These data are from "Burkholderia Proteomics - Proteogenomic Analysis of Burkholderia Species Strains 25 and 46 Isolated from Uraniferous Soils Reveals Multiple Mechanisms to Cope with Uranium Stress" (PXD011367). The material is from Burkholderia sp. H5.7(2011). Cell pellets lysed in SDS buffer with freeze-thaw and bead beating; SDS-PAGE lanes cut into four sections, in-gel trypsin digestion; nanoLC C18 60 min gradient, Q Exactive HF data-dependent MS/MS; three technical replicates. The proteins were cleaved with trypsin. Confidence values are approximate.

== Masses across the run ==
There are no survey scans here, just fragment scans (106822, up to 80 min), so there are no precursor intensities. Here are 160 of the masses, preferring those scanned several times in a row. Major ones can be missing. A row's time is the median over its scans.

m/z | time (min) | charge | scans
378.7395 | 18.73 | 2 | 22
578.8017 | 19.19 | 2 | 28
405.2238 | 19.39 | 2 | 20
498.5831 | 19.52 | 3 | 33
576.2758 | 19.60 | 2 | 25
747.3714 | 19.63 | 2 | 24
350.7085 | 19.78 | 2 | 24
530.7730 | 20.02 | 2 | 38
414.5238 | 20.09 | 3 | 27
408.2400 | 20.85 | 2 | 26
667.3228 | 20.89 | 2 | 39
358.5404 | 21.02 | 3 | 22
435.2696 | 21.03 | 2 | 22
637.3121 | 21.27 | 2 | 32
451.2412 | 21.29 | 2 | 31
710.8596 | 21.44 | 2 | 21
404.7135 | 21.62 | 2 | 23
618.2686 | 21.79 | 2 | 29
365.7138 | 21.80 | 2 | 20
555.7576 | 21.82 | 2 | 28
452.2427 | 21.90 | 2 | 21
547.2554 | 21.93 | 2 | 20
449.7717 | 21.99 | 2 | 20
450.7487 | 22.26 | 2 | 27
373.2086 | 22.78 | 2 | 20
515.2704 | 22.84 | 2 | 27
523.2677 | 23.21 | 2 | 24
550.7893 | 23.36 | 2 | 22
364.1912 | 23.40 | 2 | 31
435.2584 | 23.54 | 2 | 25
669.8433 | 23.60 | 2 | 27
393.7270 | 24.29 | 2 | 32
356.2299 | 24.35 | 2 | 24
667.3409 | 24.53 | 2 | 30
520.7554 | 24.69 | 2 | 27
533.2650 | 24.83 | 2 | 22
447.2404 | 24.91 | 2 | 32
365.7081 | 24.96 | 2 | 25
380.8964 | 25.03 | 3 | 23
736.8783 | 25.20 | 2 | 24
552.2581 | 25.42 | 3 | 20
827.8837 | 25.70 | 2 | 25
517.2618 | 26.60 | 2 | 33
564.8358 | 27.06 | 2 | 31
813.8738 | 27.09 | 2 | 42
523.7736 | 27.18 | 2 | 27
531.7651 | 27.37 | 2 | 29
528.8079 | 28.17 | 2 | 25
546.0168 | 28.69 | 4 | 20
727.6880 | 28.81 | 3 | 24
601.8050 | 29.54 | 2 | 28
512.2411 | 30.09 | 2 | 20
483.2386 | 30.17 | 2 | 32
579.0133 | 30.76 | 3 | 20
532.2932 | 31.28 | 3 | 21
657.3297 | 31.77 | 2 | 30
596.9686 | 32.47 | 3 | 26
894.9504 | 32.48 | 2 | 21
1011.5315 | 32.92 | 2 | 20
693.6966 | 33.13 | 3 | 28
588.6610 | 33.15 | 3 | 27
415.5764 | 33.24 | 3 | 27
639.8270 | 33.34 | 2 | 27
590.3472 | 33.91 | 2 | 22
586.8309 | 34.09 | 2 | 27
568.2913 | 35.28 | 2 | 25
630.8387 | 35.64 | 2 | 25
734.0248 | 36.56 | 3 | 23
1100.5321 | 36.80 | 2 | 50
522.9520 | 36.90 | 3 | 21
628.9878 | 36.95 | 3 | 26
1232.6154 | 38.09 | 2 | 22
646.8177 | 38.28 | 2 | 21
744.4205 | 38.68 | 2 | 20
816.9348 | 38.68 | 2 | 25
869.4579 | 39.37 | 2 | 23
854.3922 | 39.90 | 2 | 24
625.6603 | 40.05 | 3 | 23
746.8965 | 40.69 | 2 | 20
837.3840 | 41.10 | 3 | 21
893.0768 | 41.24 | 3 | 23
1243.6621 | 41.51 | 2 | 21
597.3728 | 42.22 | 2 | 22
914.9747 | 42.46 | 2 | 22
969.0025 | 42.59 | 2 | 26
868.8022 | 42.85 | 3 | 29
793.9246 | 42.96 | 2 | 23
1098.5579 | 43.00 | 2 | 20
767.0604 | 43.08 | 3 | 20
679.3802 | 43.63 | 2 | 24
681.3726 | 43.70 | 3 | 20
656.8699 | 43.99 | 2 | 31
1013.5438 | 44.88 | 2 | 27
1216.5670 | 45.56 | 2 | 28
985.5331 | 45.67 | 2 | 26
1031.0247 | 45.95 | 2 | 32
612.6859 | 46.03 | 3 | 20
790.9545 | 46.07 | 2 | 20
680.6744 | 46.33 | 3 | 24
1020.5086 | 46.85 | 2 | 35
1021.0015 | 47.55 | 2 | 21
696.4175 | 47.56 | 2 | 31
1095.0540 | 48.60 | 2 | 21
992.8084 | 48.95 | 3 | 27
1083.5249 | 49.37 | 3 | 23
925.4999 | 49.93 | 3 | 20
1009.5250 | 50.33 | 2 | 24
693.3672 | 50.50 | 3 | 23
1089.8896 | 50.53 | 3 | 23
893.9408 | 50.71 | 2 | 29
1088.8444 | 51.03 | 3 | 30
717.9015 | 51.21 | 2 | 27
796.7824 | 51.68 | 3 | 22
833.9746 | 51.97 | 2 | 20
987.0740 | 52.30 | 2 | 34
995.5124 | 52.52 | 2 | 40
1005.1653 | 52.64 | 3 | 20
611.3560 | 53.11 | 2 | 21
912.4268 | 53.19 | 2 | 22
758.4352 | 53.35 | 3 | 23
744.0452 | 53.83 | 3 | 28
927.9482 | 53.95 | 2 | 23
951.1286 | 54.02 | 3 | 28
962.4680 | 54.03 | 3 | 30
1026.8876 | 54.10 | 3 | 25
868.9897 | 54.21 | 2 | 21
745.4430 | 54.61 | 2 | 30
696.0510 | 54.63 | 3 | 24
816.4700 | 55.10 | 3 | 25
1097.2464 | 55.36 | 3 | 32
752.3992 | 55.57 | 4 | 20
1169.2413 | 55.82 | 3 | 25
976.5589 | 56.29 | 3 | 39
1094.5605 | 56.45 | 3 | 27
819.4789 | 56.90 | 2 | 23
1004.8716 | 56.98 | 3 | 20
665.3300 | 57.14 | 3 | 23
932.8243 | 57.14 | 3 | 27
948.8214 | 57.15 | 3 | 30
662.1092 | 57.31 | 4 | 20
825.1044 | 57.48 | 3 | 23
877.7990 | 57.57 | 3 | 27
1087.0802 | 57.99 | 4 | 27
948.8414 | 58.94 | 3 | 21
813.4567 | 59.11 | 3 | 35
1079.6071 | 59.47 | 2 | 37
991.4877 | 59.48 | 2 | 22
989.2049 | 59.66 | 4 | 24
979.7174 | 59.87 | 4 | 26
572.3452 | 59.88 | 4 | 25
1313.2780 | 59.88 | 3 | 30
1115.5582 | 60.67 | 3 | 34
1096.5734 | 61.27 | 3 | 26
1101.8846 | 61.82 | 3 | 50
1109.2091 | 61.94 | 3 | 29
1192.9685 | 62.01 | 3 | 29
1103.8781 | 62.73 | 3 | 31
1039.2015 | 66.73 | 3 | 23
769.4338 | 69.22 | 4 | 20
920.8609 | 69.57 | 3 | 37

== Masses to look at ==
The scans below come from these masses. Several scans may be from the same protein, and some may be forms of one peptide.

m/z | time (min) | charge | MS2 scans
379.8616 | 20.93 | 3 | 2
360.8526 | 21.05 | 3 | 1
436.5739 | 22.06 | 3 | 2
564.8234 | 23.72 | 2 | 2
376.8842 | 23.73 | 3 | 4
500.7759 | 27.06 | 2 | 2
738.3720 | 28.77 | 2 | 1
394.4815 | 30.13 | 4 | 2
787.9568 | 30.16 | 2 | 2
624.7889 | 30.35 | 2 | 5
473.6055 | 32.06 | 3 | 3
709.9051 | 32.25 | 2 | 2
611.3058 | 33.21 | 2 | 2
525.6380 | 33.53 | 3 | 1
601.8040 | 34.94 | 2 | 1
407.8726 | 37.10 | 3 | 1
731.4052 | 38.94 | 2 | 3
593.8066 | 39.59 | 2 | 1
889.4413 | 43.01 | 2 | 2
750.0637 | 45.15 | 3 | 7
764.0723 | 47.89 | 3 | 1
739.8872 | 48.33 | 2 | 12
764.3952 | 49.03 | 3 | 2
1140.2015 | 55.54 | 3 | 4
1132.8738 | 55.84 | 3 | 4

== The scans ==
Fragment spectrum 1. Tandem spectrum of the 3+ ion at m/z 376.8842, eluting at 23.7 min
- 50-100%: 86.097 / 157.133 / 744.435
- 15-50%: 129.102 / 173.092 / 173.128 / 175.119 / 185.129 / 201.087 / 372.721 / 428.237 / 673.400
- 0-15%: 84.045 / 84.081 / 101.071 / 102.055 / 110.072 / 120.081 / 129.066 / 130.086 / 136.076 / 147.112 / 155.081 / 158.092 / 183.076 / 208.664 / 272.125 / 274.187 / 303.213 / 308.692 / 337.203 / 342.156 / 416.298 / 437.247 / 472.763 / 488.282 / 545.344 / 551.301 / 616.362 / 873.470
Interpretation: ALAEAGAEIRK
Probability correct: 99%
Source protein: Phosphoenolpyruvate synthase (WM16_15400, A0A107JFY2, Burkholderia ubonensis)
Interpreted peaks: y1 at 147.112 | y2 at 303.213 | y3 at 416.298 | y4 at 545.344 | y5++ at 308.692 | y6 at 673.400 | y6++ at 337.203 | y7 at 744.435 | y7++ at 372.721 | y8 at 873.470 | y8++ at 437.247 | y9++ at 472.763 | b2 at 185.129 | y1-H2O at 129.102 | y1-NH3 at 130.086 | y8-H2O++ at 428.237 | a2 at 157.133 | int AG-CO at 101.071 | int AG at 129.066 | int AE-CO at 173.092 | int AE-H2O at 183.076 | int AE at 201.087 | int AEA at 272.125 | imm(E-H2O) at 84.045 | imm(K-NH3) at 84.081 | imm(L/I) at 86.097 | imm(E) at 102.055

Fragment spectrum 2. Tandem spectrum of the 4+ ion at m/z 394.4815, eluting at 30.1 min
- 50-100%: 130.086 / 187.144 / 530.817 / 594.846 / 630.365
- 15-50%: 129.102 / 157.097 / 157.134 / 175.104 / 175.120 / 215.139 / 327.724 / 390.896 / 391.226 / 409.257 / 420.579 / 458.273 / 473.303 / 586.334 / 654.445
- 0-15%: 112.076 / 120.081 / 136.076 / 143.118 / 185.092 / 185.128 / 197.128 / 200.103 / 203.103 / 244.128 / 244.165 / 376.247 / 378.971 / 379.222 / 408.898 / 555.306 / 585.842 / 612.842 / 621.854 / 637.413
Interpretation: TTLAQDKYPIIRR
Probability correct: 99%
Source protein: Phosphoenolpyruvate synthase (WM16_15400, A0A107JFY2, Burkholderia ubonensis)
Interpreted peaks: y1 at 175.120 | y5 at 654.445 | y5++ at 327.724 | y6++ at 409.257 | y7++ at 473.303 | y8++ at 530.817 | y9++ at 594.846 | y10++ at 630.365 | y10+++ at 420.579 | y11+++ at 458.273 | b2 at 203.103 | y5-NH3 at 637.413 | y9-H2O++ at 585.842 | y9-NH3++ at 586.334 | y10-NH3++ at 621.854 | b2-H2O at 185.092 | int LA-CO at 157.134 | int LA at 185.128 | int TL-CO at 187.144 | int TL-H2O at 197.128 | int AQ at 200.103 | int TL at 215.139 | int DK at 244.128 | imm(Y) at 136.076

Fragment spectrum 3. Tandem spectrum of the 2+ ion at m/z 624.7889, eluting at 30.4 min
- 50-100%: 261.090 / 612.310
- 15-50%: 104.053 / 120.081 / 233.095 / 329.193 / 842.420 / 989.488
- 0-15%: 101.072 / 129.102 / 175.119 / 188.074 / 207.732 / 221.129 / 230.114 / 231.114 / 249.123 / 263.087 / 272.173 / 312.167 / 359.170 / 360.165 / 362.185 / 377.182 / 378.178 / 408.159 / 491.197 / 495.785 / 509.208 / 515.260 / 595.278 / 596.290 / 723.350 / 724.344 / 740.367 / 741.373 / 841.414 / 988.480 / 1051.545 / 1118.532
Interpretation: MEFTQPGEPGR
Probability correct: 99%
Source protein: Phosphoenolpyruvate synthase (WM16_15400, A0A107JFY2, Burkholderia ubonensis)
Interpreted peaks: y1 at 175.119 | y3 at 329.193 | y5 at 515.260 | y6 at 612.310 | y7 at 740.367 | y8 at 841.414 | y9 at 988.480 | b2 at 261.090 | b3 at 408.159 | b4 at 509.208 | y3-NH3 at 312.167 | y6-NH3 at 595.278 | b4-H2O at 491.197 | a2 at 233.095 | int FT-CO at 221.129 | int TQ at 230.114 | int FT-H2O at 231.114 | int FT at 249.123 | int FTQ-H2O at 359.170 | int FTQ at 377.182 | imm(Q) at 101.072 | imm(M) at 104.053 | imm(F) at 120.081

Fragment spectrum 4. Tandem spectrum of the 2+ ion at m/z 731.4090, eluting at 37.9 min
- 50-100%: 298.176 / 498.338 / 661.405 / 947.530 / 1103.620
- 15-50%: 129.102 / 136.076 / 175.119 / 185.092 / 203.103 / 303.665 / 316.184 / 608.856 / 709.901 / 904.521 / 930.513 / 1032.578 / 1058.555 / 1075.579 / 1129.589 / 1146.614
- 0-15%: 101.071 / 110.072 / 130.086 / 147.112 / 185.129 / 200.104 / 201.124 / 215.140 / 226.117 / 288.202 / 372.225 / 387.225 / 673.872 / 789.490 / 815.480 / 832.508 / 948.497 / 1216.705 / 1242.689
Interpretation: TTLAQDK[+43.0058]YPIIR
Probability correct: 90%
Source protein: Phosphoenolpyruvate synthase (WM16_15400, A0A107JFY2, Burkholderia ubonensis)
Interpreted peaks: y1 at 175.119 | y2 at 288.202 | y4 at 498.338 | y5 at 661.405 | y6 at 832.508 | y7 at 947.530 | y8 at 1075.579 | y9 at 1146.614 | b2 at 203.103 | b3 at 316.184 | b4 at 387.225 | y6-NH3 at 815.480 | y7-NH3 at 930.513 | y8-NH3 at 1058.555 | y9-NH3 at 1129.589 | y10-NH3 at 1242.689 | b2-H2O at 185.092 | b3-H2O at 298.176 | int LA at 185.129 | int AQ at 200.104 | int TL at 215.140 | imm(Q) at 101.071 | imm(Y) at 136.076

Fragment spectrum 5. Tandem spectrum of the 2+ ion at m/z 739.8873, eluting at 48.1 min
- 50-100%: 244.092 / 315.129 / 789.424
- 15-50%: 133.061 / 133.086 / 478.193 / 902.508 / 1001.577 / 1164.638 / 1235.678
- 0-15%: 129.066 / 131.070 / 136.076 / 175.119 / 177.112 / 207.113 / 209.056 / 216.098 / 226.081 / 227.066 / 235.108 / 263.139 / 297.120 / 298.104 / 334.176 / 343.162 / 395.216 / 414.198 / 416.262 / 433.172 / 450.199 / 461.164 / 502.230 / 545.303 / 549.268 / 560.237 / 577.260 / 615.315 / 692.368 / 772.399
Interpretation: DQAYVIPFEQLR
Probability correct: 99%
Source protein: Phosphoenolpyruvate synthase (WM16_15400, A0A107JFY2, Burkholderia ubonensis)
Interpreted peaks: y1 at 175.119 | y3 at 416.262 | y4 at 545.303 | y5 at 692.368 | y6 at 789.424 | y6++ at 395.216 | y7 at 902.508 | y8 at 1001.577 | y9 at 1164.638 | y10 at 1235.678 | b2 at 244.092 | b3 at 315.129 | b4 at 478.193 | b5 at 577.260 | y6-NH3 at 772.399 | b2-H2O at 226.081 | b2-NH3 at 227.066 | b3-H2O at 297.120 | b3-NH3 at 298.104 | b4-NH3 at 461.164 | b5-NH3 at 560.237 | a2 at 216.098 | a4 at 450.199 | a5 at 549.268 | int AY-CO at 207.113 | int AY at 235.108 | int YV at 263.139 | int AYV at 334.176 | int PFEQ at 502.230 | int PFEQL at 615.315 | imm(Y) at 136.076

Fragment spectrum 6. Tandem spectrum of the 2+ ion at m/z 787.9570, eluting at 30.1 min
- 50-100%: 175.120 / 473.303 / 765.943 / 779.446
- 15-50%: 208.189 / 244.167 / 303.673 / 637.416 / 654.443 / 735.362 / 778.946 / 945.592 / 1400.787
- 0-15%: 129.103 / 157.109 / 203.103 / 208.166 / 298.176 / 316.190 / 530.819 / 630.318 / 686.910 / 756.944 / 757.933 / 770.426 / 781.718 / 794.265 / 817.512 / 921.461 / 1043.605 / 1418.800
The same neutral mass as scan 2, in a different charge state and at about the same time. The peaks in common include that scan's b2, y1, y5, y7++ and y8++.
Interpretation: TTLAQDKYPIIRR
Probability correct: 99%
Source protein: Phosphoenolpyruvate synthase (WM16_15400, A0A107JFY2, Burkholderia ubonensis)
Interpreted peaks: y1 at 175.120 | y5 at 654.443 | y6 at 817.512 | y7 at 945.592 | y7++ at 473.303 | y8++ at 530.819 | y11++ at 686.910 | b2 at 203.103 | b3 at 316.190 | b6 at 630.318 | b8 at 921.461 | b12 at 1400.787 | y1-H2O at 157.109 | y5-NH3 at 637.416 | y8-NH3 at 1043.605 | b3-H2O at 298.176 | precursor-H2O++ at 778.946 | precursor-NH3++ at 779.446

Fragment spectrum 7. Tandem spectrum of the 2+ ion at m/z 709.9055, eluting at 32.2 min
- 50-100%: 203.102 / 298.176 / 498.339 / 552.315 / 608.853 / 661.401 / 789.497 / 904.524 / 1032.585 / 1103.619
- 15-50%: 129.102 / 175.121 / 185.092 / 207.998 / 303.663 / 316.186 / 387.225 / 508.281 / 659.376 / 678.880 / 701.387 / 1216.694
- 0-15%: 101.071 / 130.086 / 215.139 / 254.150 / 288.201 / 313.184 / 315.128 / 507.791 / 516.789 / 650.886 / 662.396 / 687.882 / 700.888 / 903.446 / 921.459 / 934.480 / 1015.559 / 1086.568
Compared with scan 4, this peptide measures about 43.01 Da lighter. The peaks in common include scan 4's b2, b3, b4, y1, y2, y4 and y5. Moved by the same mass: that scan's y6 to 789.497, y7 to 904.524, y8 to 1032.585, y9 to 1103.619.
Interpretation: TTLAQDKYPIIR
Probability correct: 99%
Source protein: Phosphoenolpyruvate synthase (WM16_15400, A0A107JFY2, Burkholderia ubonensis)
Interpreted peaks: y1 at 175.121 | y2 at 288.201 | y4 at 498.339 | y5 at 661.401 | y6 at 789.497 | y7 at 904.524 | y8 at 1032.585 | y8++ at 516.789 | y9 at 1103.619 | y9++ at 552.315 | y10 at 1216.694 | y10++ at 608.853 | y11++ at 659.376 | b2 at 203.102 | b3 at 316.186 | b4 at 387.225 | b8 at 921.459 | y8-NH3 at 1015.559 | y8-H2O++ at 507.791 | y8-NH3++ at 508.281 | b2-H2O at 185.092 | b3-H2O at 298.176 | b8-H2O at 903.446 | precursor-H2O++ at 700.888 | precursor-NH3++ at 701.387 | int TL at 215.139 | int LAQ at 313.184 | int AQD at 315.128 | imm(Q) at 101.071

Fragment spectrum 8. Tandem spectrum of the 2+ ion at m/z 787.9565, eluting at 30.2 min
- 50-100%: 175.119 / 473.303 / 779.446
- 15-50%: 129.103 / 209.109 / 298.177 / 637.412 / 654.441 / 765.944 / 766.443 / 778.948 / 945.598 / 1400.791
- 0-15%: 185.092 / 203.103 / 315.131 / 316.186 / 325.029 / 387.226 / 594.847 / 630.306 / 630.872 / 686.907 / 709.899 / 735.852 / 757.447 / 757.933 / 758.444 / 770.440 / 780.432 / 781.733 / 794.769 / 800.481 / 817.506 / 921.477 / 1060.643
The same precursor as scan 6 and at about the same time. The peaks in common include scan 6's b8, b12, y1, y5, y6, y7, y7++ and y11++.
Interpretation: TTLAQDKYPIIRR
Probability correct: 99%
Source protein: Phosphoenolpyruvate synthase (WM16_15400, A0A107JFY2, Burkholderia ubonensis)
Interpreted peaks: y1 at 175.119 | y5 at 654.441 | y6 at 817.506 | y7 at 945.598 | y7++ at 473.303 | y9++ at 594.847 | y11++ at 686.907 | b2 at 203.103 | b3 at 316.186 | b4 at 387.226 | b6 at 630.306 | b8 at 921.477 | b12 at 1400.791 | y5-NH3 at 637.412 | y6-NH3 at 800.481 | b2-H2O at 185.092 | b3-H2O at 298.177 | precursor-H2O++ at 778.948 | precursor-NH3++ at 779.446 | int AQD at 315.131

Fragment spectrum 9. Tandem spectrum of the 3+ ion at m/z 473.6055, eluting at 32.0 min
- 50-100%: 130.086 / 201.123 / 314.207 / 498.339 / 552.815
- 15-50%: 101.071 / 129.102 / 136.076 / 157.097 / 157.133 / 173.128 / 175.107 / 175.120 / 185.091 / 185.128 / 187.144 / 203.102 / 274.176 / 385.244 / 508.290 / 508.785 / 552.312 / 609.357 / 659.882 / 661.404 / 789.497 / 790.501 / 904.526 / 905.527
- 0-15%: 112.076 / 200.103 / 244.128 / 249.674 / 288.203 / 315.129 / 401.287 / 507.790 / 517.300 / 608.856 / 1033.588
Same neutral mass as scan 7, at another charge and at about the same time. Shared peaks include that scan's y1, y2, y4, y5, y6, y7, y9++ and y10++.
Interpretation: TTLAQDKYPIIR
Probability correct: 99%
Source protein: Phosphoenolpyruvate synthase (WM16_15400, A0A107JFY2, Burkholderia ubonensis)
Interpreted peaks: y1 at 175.120 | y2 at 288.203 | y3 at 401.287 | y4 at 498.339 | y4++ at 249.674 | y5 at 661.404 | y6 at 789.497 | y7 at 904.526 | y9++ at 552.312 | y10++ at 608.856 | b2 at 203.102 | y8-H2O++ at 507.790 | b2-H2O at 185.091 | a2 at 175.107 | int AQD at 315.129 | imm(Q) at 101.071 | imm(Y) at 136.076

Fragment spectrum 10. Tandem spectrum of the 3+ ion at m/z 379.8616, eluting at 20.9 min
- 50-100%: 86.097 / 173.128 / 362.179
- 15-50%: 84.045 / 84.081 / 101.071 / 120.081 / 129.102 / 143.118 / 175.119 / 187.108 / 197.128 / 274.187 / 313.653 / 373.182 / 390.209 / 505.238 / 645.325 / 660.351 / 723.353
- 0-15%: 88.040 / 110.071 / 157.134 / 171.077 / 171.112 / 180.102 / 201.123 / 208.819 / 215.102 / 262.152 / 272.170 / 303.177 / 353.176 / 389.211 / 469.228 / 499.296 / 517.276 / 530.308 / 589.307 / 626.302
Interpretation: TVDVPH[+57.0215]EQR
Probability correct: 50%
Next best: TVDVPHE[+57.0215]QR (prob. 25%)
The fragments leave the site open.
Source protein: Phosphoenolpyruvate synthase (WM16_15400, A0A107JFY2, Burkholderia ubonensis), if the peptide is right
Interpreted peaks (first sequence): y1 at 175.119 | y2 at 303.177 | y4 at 626.302 | y4++ at 313.653 | y5 at 723.353 | y5++ at 362.179 | y7++ at 469.228 | b2 at 201.123 | y5-H2O++ at 353.176 | a2 at 173.128 | imm(E-H2O) at 84.045 | imm(D) at 88.040 | imm(Q) at 101.071 | imm(H) at 110.071

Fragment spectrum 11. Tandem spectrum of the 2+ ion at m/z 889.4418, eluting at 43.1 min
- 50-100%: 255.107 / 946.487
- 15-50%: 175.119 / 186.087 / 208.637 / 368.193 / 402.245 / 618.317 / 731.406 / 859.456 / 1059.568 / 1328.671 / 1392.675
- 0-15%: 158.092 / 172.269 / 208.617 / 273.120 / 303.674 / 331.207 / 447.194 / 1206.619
Interpretation: NASLGEM[+15.9949]ISQLSEAGVR
Probability correct: 99%
Source protein: a variant or close relative of Phosphoenolpyruvate synthase (WM16_15400, A0A107JFY2, Burkholderia ubonensis)
Interpreted peaks: y1 at 175.119 | y3 at 331.207 | y4 at 402.245 | y6 at 618.317 | y7 at 731.406 | y8 at 859.456 | y9 at 946.487 | y10 at 1059.568 | y11 at 1206.619 | y13 at 1392.675 | b2 at 186.087 | b3 at 273.120 | y13-CH4SO at 1328.671 | b3-H2O at 255.107 | b4-H2O at 368.193 | a2 at 158.092

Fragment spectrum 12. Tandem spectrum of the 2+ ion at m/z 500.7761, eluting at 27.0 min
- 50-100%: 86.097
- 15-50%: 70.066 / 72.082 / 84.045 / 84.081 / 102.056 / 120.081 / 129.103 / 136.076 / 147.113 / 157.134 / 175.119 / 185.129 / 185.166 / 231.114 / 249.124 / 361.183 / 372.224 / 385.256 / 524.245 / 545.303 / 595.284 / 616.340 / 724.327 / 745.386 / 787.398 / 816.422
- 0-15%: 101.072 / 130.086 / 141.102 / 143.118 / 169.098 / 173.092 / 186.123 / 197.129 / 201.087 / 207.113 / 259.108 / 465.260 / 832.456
Against scan 1, this peptide measures about 128.09 Da lighter. The peaks in common include that scan's b2. Moved by the same mass: scan 1's y2 to 175.119 (y1 here), y6 to 545.303 (y5 here), y7 to 616.340 (y6 here), y8 to 745.386 (y7 here).
Interpretation: ALAEAGAEIR
Probability correct: 99%
Source protein: Phosphoenolpyruvate synthase (WM16_15400, A0A107JFY2, Burkholderia ubonensis)
Interpreted peaks: y1 at 175.119 | y5 at 545.303 | y6 at 616.340 | y7 at 745.386 | y8 at 816.422 | y9++ at 465.260 | b2 at 185.129 | a2 at 157.134 | imm(E-H2O) at 84.045 | imm(L/I) at 86.097 | imm(E) at 102.056

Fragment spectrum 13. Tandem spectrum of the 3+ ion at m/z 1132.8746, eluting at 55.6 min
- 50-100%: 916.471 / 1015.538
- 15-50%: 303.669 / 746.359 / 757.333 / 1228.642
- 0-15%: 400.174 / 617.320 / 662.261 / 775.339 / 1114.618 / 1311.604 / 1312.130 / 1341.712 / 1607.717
Interpretation: SSATAEDLPDASFAGQQESYLNVVGIEDVLDR
Probability correct: 90%
Source protein: a variant or close relative of Phosphoenolpyruvate synthase (WM16_15400, A0A107JFY2, Burkholderia ubonensis)
Interpreted peaks: y5 at 617.320 | y6 at 746.359 | y8 at 916.471 | y9 at 1015.538 | y10 at 1114.618 | y11 at 1228.642 | y12 at 1341.712 | y24++ at 1311.604 | b7 at 662.261 | b8 at 775.339 | b5-H2O at 400.174 | b8-H2O at 757.333

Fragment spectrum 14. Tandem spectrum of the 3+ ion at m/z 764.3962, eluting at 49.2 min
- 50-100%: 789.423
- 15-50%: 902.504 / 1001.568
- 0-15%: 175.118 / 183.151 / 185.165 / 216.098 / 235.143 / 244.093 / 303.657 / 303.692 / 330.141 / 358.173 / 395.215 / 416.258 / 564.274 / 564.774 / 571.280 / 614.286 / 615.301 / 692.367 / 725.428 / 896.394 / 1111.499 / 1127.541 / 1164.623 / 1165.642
Interpretation: TNAANVAK[+43.0058]DQAYVIPFEQLR
Probability correct: 35%
Source protein: Phosphoenolpyruvate synthase (WM16_15400, A0A107JFY2, Burkholderia ubonensis), if the peptide is right
Interpreted peaks: y1 at 175.118 | y3 at 416.258 | y5 at 692.367 | y6 at 789.423 | y6++ at 395.215 | y7 at 902.504 | y8 at 1001.568 | y9 at 1164.623 | b2 at 216.098 | b4 at 358.173 | b6 at 571.280 | b11 at 1127.541 | b11++ at 564.274 | int DQ at 244.093 | b11++ M+1 at 564.774

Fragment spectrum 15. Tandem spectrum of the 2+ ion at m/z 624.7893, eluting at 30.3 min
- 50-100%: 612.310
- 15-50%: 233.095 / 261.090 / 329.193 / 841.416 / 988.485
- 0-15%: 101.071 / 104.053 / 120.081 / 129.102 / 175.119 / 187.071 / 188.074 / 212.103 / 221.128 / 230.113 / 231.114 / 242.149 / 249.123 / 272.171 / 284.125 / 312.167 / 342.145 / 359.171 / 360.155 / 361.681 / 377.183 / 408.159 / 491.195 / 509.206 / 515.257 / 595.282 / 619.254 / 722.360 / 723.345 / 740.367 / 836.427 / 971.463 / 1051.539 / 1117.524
Same precursor as scan 3 and at about the same time. Shared peaks include scan 3's b4, y1, y3, y5, y6, y7, y8 and y9.
Interpretation: MEFTQPGEPGR
Probability correct: 99%
Source protein: Phosphoenolpyruvate synthase (WM16_15400, A0A107JFY2, Burkholderia ubonensis)
Interpreted peaks: y1 at 175.119 | y3 at 329.193 | y5 at 515.257 | y6 at 612.310 | y7 at 740.367 | y8 at 841.416 | y9 at 988.485 | y10 at 1117.524 | b2 at 261.090 | b3 at 408.159 | b4 at 509.206 | y3-NH3 at 312.167 | y6-NH3 at 595.282 | y7-H2O at 722.360 | y7-NH3 at 723.345 | y7-H2O++ at 361.681 | y9-NH3 at 971.463 | b4-H2O at 491.195 | b5-H2O at 619.254 | a2 at 233.095 | int GE at 187.071 | int TQ-H2O at 212.103 | int FT-CO at 221.128 | int TQ at 230.113 | int FT-H2O at 231.114 | int FT at 249.123 | int PGE at 284.125 | int FTQ-H2O at 359.171 | int FTQ at 377.183 | imm(Q) at 101.071 | imm(M) at 104.053 | imm(F) at 120.081

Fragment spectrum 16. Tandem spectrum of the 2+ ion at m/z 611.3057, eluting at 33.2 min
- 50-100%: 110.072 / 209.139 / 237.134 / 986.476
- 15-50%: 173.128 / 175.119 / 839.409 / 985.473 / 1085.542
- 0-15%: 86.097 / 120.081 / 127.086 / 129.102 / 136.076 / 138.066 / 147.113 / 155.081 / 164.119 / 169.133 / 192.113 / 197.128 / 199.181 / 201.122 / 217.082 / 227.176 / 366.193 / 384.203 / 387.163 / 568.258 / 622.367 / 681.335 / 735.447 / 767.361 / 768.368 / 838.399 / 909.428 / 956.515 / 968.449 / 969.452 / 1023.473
Interpretation: HVFASLYNDR
Probability correct: 90%
Source protein: Phosphoenolpyruvate synthase (WM16_15400, A0A107JFY2, Burkholderia ubonensis)
Interpreted peaks: y1 at 175.119 | y6 at 767.361 | y7 at 838.399 | y8 at 985.473 | b2 at 237.134 | b3 at 384.203 | y3-NH3 at 387.163 | y8-NH3 at 968.449 | b3-H2O at 366.193 | a2 at 209.139 | int SL-CO at 173.128 | int SL at 201.122 | imm(L/I) at 86.097 | imm(H) at 110.072 | imm(F) at 120.081 | imm(Y) at 136.076

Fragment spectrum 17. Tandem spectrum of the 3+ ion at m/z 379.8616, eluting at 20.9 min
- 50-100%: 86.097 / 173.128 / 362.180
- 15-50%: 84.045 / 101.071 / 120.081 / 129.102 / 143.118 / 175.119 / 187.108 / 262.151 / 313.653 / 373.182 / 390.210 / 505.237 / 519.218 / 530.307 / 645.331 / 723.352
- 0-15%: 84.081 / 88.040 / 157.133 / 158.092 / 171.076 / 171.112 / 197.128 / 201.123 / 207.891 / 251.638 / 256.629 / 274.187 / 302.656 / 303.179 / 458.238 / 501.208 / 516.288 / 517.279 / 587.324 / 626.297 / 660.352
Interpretation: TVDVPH[+57.0215]EQR
Probability correct: 50%
Next best: TVDVPHE[+57.0215]QR (prob. 25%)
The fragments leave the site open.
Source protein: Phosphoenolpyruvate synthase (WM16_15400, A0A107JFY2, Burkholderia ubonensis), if the peptide is right
Interpreted peaks (first sequence): y1 at 175.119 | y2 at 303.179 | y4 at 626.297 | y4++ at 313.653 | y5 at 723.352 | y5++ at 362.180 | b2 at 201.123 | y1-NH3 at 158.092 | a2 at 173.128 | imm(E-H2O) at 84.045 | imm(D) at 88.040 | imm(Q) at 101.071

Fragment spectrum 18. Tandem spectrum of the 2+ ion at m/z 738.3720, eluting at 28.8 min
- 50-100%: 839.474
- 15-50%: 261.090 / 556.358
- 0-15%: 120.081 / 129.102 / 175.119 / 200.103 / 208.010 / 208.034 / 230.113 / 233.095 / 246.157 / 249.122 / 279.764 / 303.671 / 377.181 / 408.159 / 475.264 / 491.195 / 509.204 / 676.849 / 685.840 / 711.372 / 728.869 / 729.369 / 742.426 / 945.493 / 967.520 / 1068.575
Relative to scan 15, this peptide measures about 227.17 Da heavier. Recurring here: that scan's b2, b3 and b4. Moved by the same mass: that scan's y3 to 556.358 (y5 here), y5 to 742.426 (y7 here), y6 to 839.474 (y8 here), y7 to 967.520 (y9 here), y8 to 1068.575 (y10 here).
Interpretation: MEFTQPGEPGRVK
Probability correct: 99%
Source protein: Phosphoenolpyruvate synthase (WM16_15400, A0A107JFY2, Burkholderia ubonensis)
Interpreted peaks: y5 at 556.358 | y7 at 742.426 | y8 at 839.474 | y9 at 967.520 | y10 at 1068.575 | b2 at 261.090 | b3 at 408.159 | b4 at 509.204 | y1-H2O at 129.102 | y9-H2O++ at 475.264 | b4-H2O at 491.195 | a2 at 233.095 | precursor-H2O++ at 729.369 | int TQ at 230.113 | int FT at 249.122 | int FTQ at 377.181 | imm(F) at 120.081

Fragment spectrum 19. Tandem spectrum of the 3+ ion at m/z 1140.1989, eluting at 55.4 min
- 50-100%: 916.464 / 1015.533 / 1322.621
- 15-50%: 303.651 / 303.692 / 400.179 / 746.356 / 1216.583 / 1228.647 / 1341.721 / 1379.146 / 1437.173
Interpretation: SSATAEDLPDASFAGQQESYLNVVGIEDVLDR and a sodium ion in place of a proton (+21.982 Da), position not fixed by the fragments
Probability correct: 40%
Source protein: a variant or close relative of Phosphoenolpyruvate synthase (WM16_15400, A0A107JFY2, Burkholderia ubonensis), if the peptide is right
Interpreted peaks: y6 at 746.356 | y8 at 916.464 | y9 at 1015.533 | y11 at 1228.647 | y12 at 1341.721 | y22++ at 1216.583 | y24++ at 1322.621 | y25++ at 1379.146 | b5-H2O at 400.179

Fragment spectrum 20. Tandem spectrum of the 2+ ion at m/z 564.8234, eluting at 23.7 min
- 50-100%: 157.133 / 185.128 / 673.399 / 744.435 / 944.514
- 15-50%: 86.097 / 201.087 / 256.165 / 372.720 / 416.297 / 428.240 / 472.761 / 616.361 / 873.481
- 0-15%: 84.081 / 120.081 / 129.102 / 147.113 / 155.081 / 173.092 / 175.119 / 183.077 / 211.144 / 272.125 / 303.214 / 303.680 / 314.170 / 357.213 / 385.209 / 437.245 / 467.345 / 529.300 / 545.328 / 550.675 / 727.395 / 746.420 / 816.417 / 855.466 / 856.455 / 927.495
Same neutral mass as scan 1, at another charge and at about the same time. The peaks in common include scan 1's y2, y3, y6, y7, y7++, y8, y8++ and y9++.
Interpretation: ALAEAGAEIRK
Probability correct: 99%
Source protein: Phosphoenolpyruvate synthase (WM16_15400, A0A107JFY2, Burkholderia ubonensis)
Interpreted peaks: y1 at 147.113 | y2 at 303.214 | y3 at 416.297 | y6 at 673.399 | y7 at 744.435 | y7++ at 372.720 | y8 at 873.481 | y8++ at 437.245 | y9 at 944.514 | y9++ at 472.761 | y10++ at 529.300 | b2 at 185.128 | b3 at 256.165 | b4 at 385.209 | y1-H2O at 129.102 | y8-H2O at 855.466 | y8-NH3 at 856.455 | y8-H2O++ at 428.240 | y9-NH3 at 927.495 | a2 at 157.133 | a4 at 357.213 | int AE-CO at 173.092 | int AE-H2O at 183.077 | int AE at 201.087 | int AEA at 272.125 | int LAE at 314.170 | imm(K-NH3) at 84.081 | imm(L/I) at 86.097

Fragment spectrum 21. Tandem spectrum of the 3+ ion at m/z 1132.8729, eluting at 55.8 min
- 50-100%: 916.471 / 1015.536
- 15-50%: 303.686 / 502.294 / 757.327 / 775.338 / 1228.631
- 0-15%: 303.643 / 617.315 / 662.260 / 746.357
The same precursor as scan 13 and at about the same time. Recurring here: that scan's b7, b8, y5, y6, y8, y9 and y11.
Interpretation: SSATAEDLPDASFAGQQESYLNVVGIEDVLDR
Probability correct: 90%
Source protein: a variant or close relative of Phosphoenolpyruvate synthase (WM16_15400, A0A107JFY2, Burkholderia ubonensis)
Interpreted peaks: y4 at 502.294 | y5 at 617.315 | y6 at 746.357 | y8 at 916.471 | y9 at 1015.536 | y11 at 1228.631 | b7 at 662.260 | b8 at 775.338 | b8-H2O at 757.327

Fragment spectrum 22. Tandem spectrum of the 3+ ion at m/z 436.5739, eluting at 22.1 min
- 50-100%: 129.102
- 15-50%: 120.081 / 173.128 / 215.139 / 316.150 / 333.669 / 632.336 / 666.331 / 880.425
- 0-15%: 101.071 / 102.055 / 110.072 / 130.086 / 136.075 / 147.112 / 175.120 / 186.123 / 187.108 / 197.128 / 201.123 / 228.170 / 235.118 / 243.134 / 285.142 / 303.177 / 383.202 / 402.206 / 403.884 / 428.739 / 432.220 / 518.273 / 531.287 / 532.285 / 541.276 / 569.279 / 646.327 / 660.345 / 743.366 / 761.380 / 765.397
Interpretation: VKTVDVPHEQR
Probability correct: 99%
Source protein: Phosphoenolpyruvate synthase (WM16_15400, A0A107JFY2, Burkholderia ubonensis)
Interpreted peaks: y1 at 175.120 | y2 at 303.177 | y3 at 432.220 | y4 at 569.279 | y4++ at 285.142 | y5 at 666.331 | y5++ at 333.669 | y6 at 765.397 | y6++ at 383.202 | y7 at 880.425 | b2 at 228.170 | int TVD at 316.150 | imm(Q) at 101.071 | imm(E) at 102.055 | imm(H) at 110.072

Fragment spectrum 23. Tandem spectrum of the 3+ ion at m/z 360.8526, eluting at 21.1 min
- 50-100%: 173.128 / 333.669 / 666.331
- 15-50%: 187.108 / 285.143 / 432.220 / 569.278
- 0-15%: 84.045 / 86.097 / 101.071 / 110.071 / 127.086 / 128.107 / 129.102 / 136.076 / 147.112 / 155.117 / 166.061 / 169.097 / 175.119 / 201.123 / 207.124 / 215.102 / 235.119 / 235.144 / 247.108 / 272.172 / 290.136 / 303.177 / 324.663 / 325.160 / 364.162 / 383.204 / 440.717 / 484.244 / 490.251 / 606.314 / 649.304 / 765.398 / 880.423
Relative to scan 22, the neutral mass is about 227.16 Da lighter. The peaks in common include scan 22's y3, y4, y4++, y5, y5++, y6, y6++ and y7.
Interpretation: TVDVPHEQR
Probability correct: 99%
Source protein: Phosphoenolpyruvate synthase (WM16_15400, A0A107JFY2, Burkholderia ubonensis)
Interpreted peaks: y1 at 175.119 | y2 at 303.177 | y3 at 432.220 | y4 at 569.278 | y4++ at 285.143 | y5 at 666.331 | y5++ at 333.669 | y6 at 765.398 | y6++ at 383.204 | y7 at 880.423 | y7++ at 440.717 | y8++ at 490.251 | b2 at 201.123 | y5-NH3 at 649.304 | y5-H2O++ at 324.663 | a2 at 173.128 | int VD-CO at 187.108 | int PH-CO at 207.124 | int VD at 215.102 | int PH at 235.119 | int PHE at 364.162 | imm(E-H2O) at 84.045 | imm(Q) at 101.071 | imm(H) at 110.071

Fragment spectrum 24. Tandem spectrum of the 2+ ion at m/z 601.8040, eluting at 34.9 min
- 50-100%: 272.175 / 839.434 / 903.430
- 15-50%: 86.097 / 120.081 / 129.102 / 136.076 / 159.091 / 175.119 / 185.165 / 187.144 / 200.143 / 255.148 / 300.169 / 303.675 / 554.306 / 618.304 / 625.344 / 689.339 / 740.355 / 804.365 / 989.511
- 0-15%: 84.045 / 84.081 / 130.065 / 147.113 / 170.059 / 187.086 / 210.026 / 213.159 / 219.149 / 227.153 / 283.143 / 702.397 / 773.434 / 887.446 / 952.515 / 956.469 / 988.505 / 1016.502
Interpretation: WIVDAPM[+15.9949]QAR
Probability correct: 99%
Source protein: a variant or close relative of Phosphoenolpyruvate synthase (WM16_15400, A0A107JFY2, Burkholderia ubonensis)
Interpreted peaks: y1 at 175.119 | y5 at 618.304 | y6 at 689.339 | y7 at 804.365 | y8 at 903.430 | y9 at 1016.502 | b2 at 300.169 | y5-CH4SO at 554.306 | y6-CH4SO at 625.344 | y8-CH4SO at 839.434 | y9-CH4SO at 952.515 | a2 at 272.175 | int IV-CO at 185.165 | int IV at 213.159 | imm(Q-NH3) at 84.045 | imm(L/I) at 86.097 | imm(W) at 159.091

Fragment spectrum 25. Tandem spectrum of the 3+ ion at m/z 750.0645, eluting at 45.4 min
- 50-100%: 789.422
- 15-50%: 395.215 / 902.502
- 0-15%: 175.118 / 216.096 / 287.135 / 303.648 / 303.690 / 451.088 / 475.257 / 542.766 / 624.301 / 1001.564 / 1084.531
Compared with scan 5, this peptide measures about 769.41 Da heavier. Shared peaks include scan 5's y1, y6, y6++, y7 and y8. Moved by the same mass: that scan's b3 to 1084.531 (b11 here).
Interpretation: TNAANVAKDQAYVIPFEQLR
Probability correct: 90%
Source protein: Phosphoenolpyruvate synthase (WM16_15400, A0A107JFY2, Burkholderia ubonensis)
Interpreted peaks: y1 at 175.118 | y6 at 789.422 | y6++ at 395.215 | y7 at 902.502 | y8 at 1001.564 | b2 at 216.096 | b3 at 287.135 | b11 at 1084.531 | b11++ at 542.766 | b12++ at 624.301

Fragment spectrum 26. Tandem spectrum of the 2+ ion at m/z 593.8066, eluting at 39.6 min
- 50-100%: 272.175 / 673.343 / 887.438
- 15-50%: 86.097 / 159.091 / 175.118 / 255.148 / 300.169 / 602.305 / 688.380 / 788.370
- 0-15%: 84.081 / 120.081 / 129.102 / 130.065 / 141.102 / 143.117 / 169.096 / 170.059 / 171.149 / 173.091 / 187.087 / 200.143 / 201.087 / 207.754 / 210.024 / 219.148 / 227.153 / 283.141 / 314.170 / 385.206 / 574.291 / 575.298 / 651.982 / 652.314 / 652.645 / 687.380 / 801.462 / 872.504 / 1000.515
Against scan 24, this peptide measures about 15.99 Da lighter. The peaks in common include scan 24's b2 and y1. Moved by the same mass: scan 24's y5 to 602.305, y6 to 673.343, y7 to 788.370, y8 to 887.438, y9 to 1000.515.
Interpretation: WIVDAPMQAR
Probability correct: 99%
Source protein: a variant or close relative of Phosphoenolpyruvate synthase (WM16_15400, A0A107JFY2, Burkholderia ubonensis)
Interpreted peaks: y1 at 175.118 | y5 at 602.305 | y6 at 673.343 | y7 at 788.370 | y8 at 887.438 | y9 at 1000.515 | b2 at 300.169 | a2 at 272.175 | int AP-CO at 141.102 | int AP at 169.096 | imm(L/I) at 86.097 | imm(W) at 159.091

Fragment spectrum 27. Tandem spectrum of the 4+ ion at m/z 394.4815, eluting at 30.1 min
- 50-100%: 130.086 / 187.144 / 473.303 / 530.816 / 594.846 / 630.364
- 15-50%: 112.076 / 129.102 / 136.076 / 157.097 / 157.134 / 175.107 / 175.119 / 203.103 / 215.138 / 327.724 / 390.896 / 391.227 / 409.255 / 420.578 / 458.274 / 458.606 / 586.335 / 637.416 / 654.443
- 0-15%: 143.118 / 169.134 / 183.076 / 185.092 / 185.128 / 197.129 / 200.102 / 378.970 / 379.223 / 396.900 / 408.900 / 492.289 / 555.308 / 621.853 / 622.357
The same precursor as scan 2 and at about the same time. Recurring here: that scan's y5++, y6++, y7++, y8++, y9++, y10++, y10+++ and y11+++.
Interpretation: TTLAQDKYPIIRR
Probability correct: 99%
Source protein: Phosphoenolpyruvate synthase (WM16_15400, A0A107JFY2, Burkholderia ubonensis)
Interpreted peaks: y1 at 175.119 | y5 at 654.443 | y5++ at 327.724 | y6++ at 409.255 | y7++ at 473.303 | y8++ at 530.816 | y9++ at 594.846 | y9+++ at 396.900 | y10++ at 630.364 | y10+++ at 420.578 | y11+++ at 458.274 | b2 at 203.103 | y5-NH3 at 637.416 | y9-NH3++ at 586.335 | y10-NH3++ at 621.853 | b2-H2O at 185.092 | a2 at 175.107 | int LA-CO at 157.134 | int LA at 185.128 | int TL-CO at 187.144 | int TL-H2O at 197.129 | int AQ at 200.102 | int TL at 215.138 | imm(Y) at 136.076 | y11+++ M+1 at 458.606 | y10-NH3++ M+1 at 622.357

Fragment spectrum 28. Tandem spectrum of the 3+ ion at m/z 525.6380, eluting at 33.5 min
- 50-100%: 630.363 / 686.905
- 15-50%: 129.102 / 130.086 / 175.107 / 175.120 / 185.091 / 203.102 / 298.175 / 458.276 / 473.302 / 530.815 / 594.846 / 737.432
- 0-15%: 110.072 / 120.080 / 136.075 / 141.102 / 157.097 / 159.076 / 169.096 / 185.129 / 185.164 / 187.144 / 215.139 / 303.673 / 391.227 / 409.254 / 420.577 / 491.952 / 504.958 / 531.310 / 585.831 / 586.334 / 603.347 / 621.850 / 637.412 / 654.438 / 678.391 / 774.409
The same neutral mass as scan 2, in a different charge state, but 3 min later. Recurring here: scan 2's y1, y5, y6++, y7++, y8++, y9++, y10++ and y10+++.
Interpretation: TTLAQDKYPIIRR
Probability correct: 99%
Source protein: Phosphoenolpyruvate synthase (WM16_15400, A0A107JFY2, Burkholderia ubonensis)
Interpreted peaks: y1 at 175.120 | y5 at 654.438 | y6++ at 409.254 | y7++ at 473.302 | y8++ at 530.815 | y9++ at 594.846 | y10++ at 630.363 | y10+++ at 420.577 | y11++ at 686.905 | y12++ at 737.432 | y12+++ at 491.952 | b2 at 203.102 | y5-NH3 at 637.412 | y9-NH3++ at 586.334 | y10-NH3++ at 621.850 | y11-NH3++ at 678.391 | b2-H2O at 185.091 | b3-H2O at 298.175 | a2 at 175.107 | int LA at 185.129 | int TL-CO at 187.144 | int TL at 215.139 | imm(Y) at 136.075

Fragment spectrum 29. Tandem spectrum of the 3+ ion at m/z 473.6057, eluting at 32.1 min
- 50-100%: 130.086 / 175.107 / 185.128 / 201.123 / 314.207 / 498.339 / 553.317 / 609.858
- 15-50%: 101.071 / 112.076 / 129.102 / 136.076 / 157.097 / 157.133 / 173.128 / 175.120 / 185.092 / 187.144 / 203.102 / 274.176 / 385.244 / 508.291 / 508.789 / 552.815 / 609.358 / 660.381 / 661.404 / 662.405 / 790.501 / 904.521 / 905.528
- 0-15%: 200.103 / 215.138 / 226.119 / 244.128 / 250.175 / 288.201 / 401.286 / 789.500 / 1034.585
The same precursor as scan 9 and at about the same time. Recurring here: that scan's b2, y1, y2, y3, y4, y5, y6 and y7.
Interpretation: TTLAQDKYPIIR
Probability correct: 99%
Source protein: Phosphoenolpyruvate synthase (WM16_15400, A0A107JFY2, Burkholderia ubonensis)
Interpreted peaks: y1 at 175.120 | y2 at 288.201 | y3 at 401.286 | y4 at 498.339 | y5 at 661.404 | y6 at 789.500 | y7 at 904.521 | b2 at 203.102 | b2-H2O at 185.092 | a2 at 175.107 | imm(Q) at 101.071 | imm(Y) at 136.076

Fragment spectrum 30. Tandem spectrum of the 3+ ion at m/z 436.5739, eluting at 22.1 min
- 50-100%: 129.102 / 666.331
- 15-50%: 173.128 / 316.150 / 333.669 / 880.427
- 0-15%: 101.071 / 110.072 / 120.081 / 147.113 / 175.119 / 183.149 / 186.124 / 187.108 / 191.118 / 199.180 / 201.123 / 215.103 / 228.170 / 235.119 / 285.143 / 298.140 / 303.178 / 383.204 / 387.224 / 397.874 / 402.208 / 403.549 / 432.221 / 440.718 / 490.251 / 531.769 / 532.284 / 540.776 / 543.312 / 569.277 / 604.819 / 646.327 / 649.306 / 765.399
The same precursor as scan 22 and at about the same time. Recurring here: scan 22's y3, y4, y4++, y5, y5++, y6, y6++ and y7.
Interpretation: VKTVDVPHEQR
Probability correct: 99%
Source protein: Phosphoenolpyruvate synthase (WM16_15400, A0A107JFY2, Burkholderia ubonensis)
Interpreted peaks: y1 at 175.119 | y2 at 303.178 | y3 at 432.221 | y4 at 569.277 | y4++ at 285.143 | y5 at 666.331 | y5++ at 333.669 | y6 at 765.399 | y6++ at 383.204 | y7 at 880.427 | y7++ at 440.718 | y8++ at 490.251 | y9++ at 540.776 | y10++ at 604.819 | y10+++ at 403.549 | b2 at 228.170 | b5 at 543.312 | y5-NH3 at 649.306 | y9-H2O++ at 531.769 | int TV-CO at 173.128 | int VD-CO at 187.108 | int TV at 201.123 | int VD at 215.103 | int PH at 235.119 | int TVD-H2O at 298.140 | int TVD at 316.150 | imm(Q) at 101.071 | imm(H) at 110.072

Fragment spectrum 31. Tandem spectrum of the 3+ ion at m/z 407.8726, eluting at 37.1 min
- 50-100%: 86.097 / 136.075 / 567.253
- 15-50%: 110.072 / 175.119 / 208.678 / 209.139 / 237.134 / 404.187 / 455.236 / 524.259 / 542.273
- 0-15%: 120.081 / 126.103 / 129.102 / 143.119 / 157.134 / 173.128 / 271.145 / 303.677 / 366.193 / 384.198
The same neutral mass as scan 16, at another charge, but 4 min later. Shared peaks include that scan's b2, b3 and y1.
Interpretation: HVFASLYNDR
Probability correct: 99%
Source protein: Phosphoenolpyruvate synthase (WM16_15400, A0A107JFY2, Burkholderia ubonensis)
Interpreted peaks: y1 at 175.119 | y3 at 404.187 | y4 at 567.253 | b2 at 237.134 | b3 at 384.198 | b4 at 455.236 | b5 at 542.273 | b3-H2O at 366.193 | b5-H2O at 524.259 | a2 at 209.139 | imm(L/I) at 86.097 | imm(H) at 110.072 | imm(F) at 120.081 | imm(Y) at 136.075

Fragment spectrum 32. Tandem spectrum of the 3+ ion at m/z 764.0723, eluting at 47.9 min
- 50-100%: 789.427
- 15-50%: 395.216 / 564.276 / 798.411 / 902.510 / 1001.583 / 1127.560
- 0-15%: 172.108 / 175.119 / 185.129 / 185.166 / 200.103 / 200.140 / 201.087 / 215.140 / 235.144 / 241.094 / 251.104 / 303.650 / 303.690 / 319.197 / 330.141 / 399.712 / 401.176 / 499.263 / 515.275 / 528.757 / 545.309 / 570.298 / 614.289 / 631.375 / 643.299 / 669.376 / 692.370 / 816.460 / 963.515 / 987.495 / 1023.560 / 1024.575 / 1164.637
Against scan 25, the neutral mass is about 42.02 Da heavier. Recurring here: that scan's y1, y6, y6++, y7 and y8.
Interpretation: [+42.0106]-TNAANVAKDQAYVIPFEQLR
Probability correct: 90%
Source protein: Phosphoenolpyruvate synthase (WM16_15400, A0A107JFY2, Burkholderia ubonensis)
Interpreted peaks: y1 at 175.119 | y4 at 545.309 | y5 at 692.370 | y6 at 789.427 | y6++ at 395.216 | y7 at 902.510 | y8 at 1001.583 | y9 at 1164.637 | int QA-CO at 172.108 | int QA at 200.103 | int AK at 200.140

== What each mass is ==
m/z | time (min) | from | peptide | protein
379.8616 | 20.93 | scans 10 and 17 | TVDVPH[+57.0215]EQR (only a guess) | Phosphoenolpyruvate synthase (A0A107JFY2), if the peptide is right
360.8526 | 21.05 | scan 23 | TVDVPHEQR | Phosphoenolpyruvate synthase (A0A107JFY2)
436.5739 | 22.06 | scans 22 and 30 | VKTVDVPHEQR | Phosphoenolpyruvate synthase (A0A107JFY2)
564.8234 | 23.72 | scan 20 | ALAEAGAEIRK | Phosphoenolpyruvate synthase (A0A107JFY2)
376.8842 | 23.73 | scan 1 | ALAEAGAEIRK | Phosphoenolpyruvate synthase (A0A107JFY2)
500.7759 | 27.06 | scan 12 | ALAEAGAEIR | Phosphoenolpyruvate synthase (A0A107JFY2)
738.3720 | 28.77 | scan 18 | MEFTQPGEPGRVK | Phosphoenolpyruvate synthase (A0A107JFY2)
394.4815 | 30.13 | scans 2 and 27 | TTLAQDKYPIIRR | Phosphoenolpyruvate synthase (A0A107JFY2)
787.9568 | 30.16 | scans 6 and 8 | TTLAQDKYPIIRR | Phosphoenolpyruvate synthase (A0A107JFY2)
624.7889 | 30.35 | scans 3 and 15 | MEFTQPGEPGR | Phosphoenolpyruvate synthase (A0A107JFY2)
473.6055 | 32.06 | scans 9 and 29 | TTLAQDKYPIIR | Phosphoenolpyruvate synthase (A0A107JFY2)
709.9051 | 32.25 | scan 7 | TTLAQDKYPIIR | Phosphoenolpyruvate synthase (A0A107JFY2)
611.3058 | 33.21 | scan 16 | HVFASLYNDR | Phosphoenolpyruvate synthase (A0A107JFY2)
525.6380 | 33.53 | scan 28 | TTLAQDKYPIIRR | Phosphoenolpyruvate synthase (A0A107JFY2)
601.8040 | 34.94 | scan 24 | WIVDAPM[+15.9949]QAR | a variant or close relative of Phosphoenolpyruvate synthase (A0A107JFY2)
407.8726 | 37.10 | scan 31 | HVFASLYNDR | Phosphoenolpyruvate synthase (A0A107JFY2)
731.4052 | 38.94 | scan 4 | TTLAQDK[+43.0058]YPIIR | Phosphoenolpyruvate synthase (A0A107JFY2)
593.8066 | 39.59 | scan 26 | WIVDAPMQAR | a variant or close relative of Phosphoenolpyruvate synthase (A0A107JFY2)
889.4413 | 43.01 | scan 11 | NASLGEM[+15.9949]ISQLSEAGVR | a variant or close relative of Phosphoenolpyruvate synthase (A0A107JFY2)
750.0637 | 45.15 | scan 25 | TNAANVAKDQAYVIPFEQLR | Phosphoenolpyruvate synthase (A0A107JFY2)
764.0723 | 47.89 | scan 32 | [+42.0106]-TNAANVAKDQAYVIPFEQLR | Phosphoenolpyruvate synthase (A0A107JFY2)
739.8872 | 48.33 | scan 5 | DQAYVIPFEQLR | Phosphoenolpyruvate synthase (A0A107JFY2)
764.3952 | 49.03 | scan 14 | TNAANVAK[+43.0058]DQAYVIPFEQLR (only a guess) | Phosphoenolpyruvate synthase (A0A107JFY2), if the peptide is right
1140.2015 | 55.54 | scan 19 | SSATAEDLPDASFAGQQESYLNVVGIEDVLDR, carrying a sodium ion in place of a proton (+21.982 Da) at an undetermined site (only a guess) | a variant or close relative of Phosphoenolpyruvate synthase (A0A107JFY2), if the peptide is right
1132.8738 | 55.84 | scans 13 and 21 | SSATAEDLPDASFAGQQESYLNVVGIEDVLDR | a variant or close relative of Phosphoenolpyruvate synthase (A0A107JFY2)

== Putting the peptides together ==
- Scans 1, 2, 3, 4, 5, 6, 7, 8, 9, 11, 12, 13, 15, 16, 18, 20, 21, 22, 23, 24, 25, 26, 27, 28, 29, 30, 31 and 32: 14 peptides of Phosphoenolpyruvate synthase (WM16_15400, A0A107JFY2, Burkholderia ubonensis) or of its close relatives. Scans 10, 14, 17 and 19 may belong here too.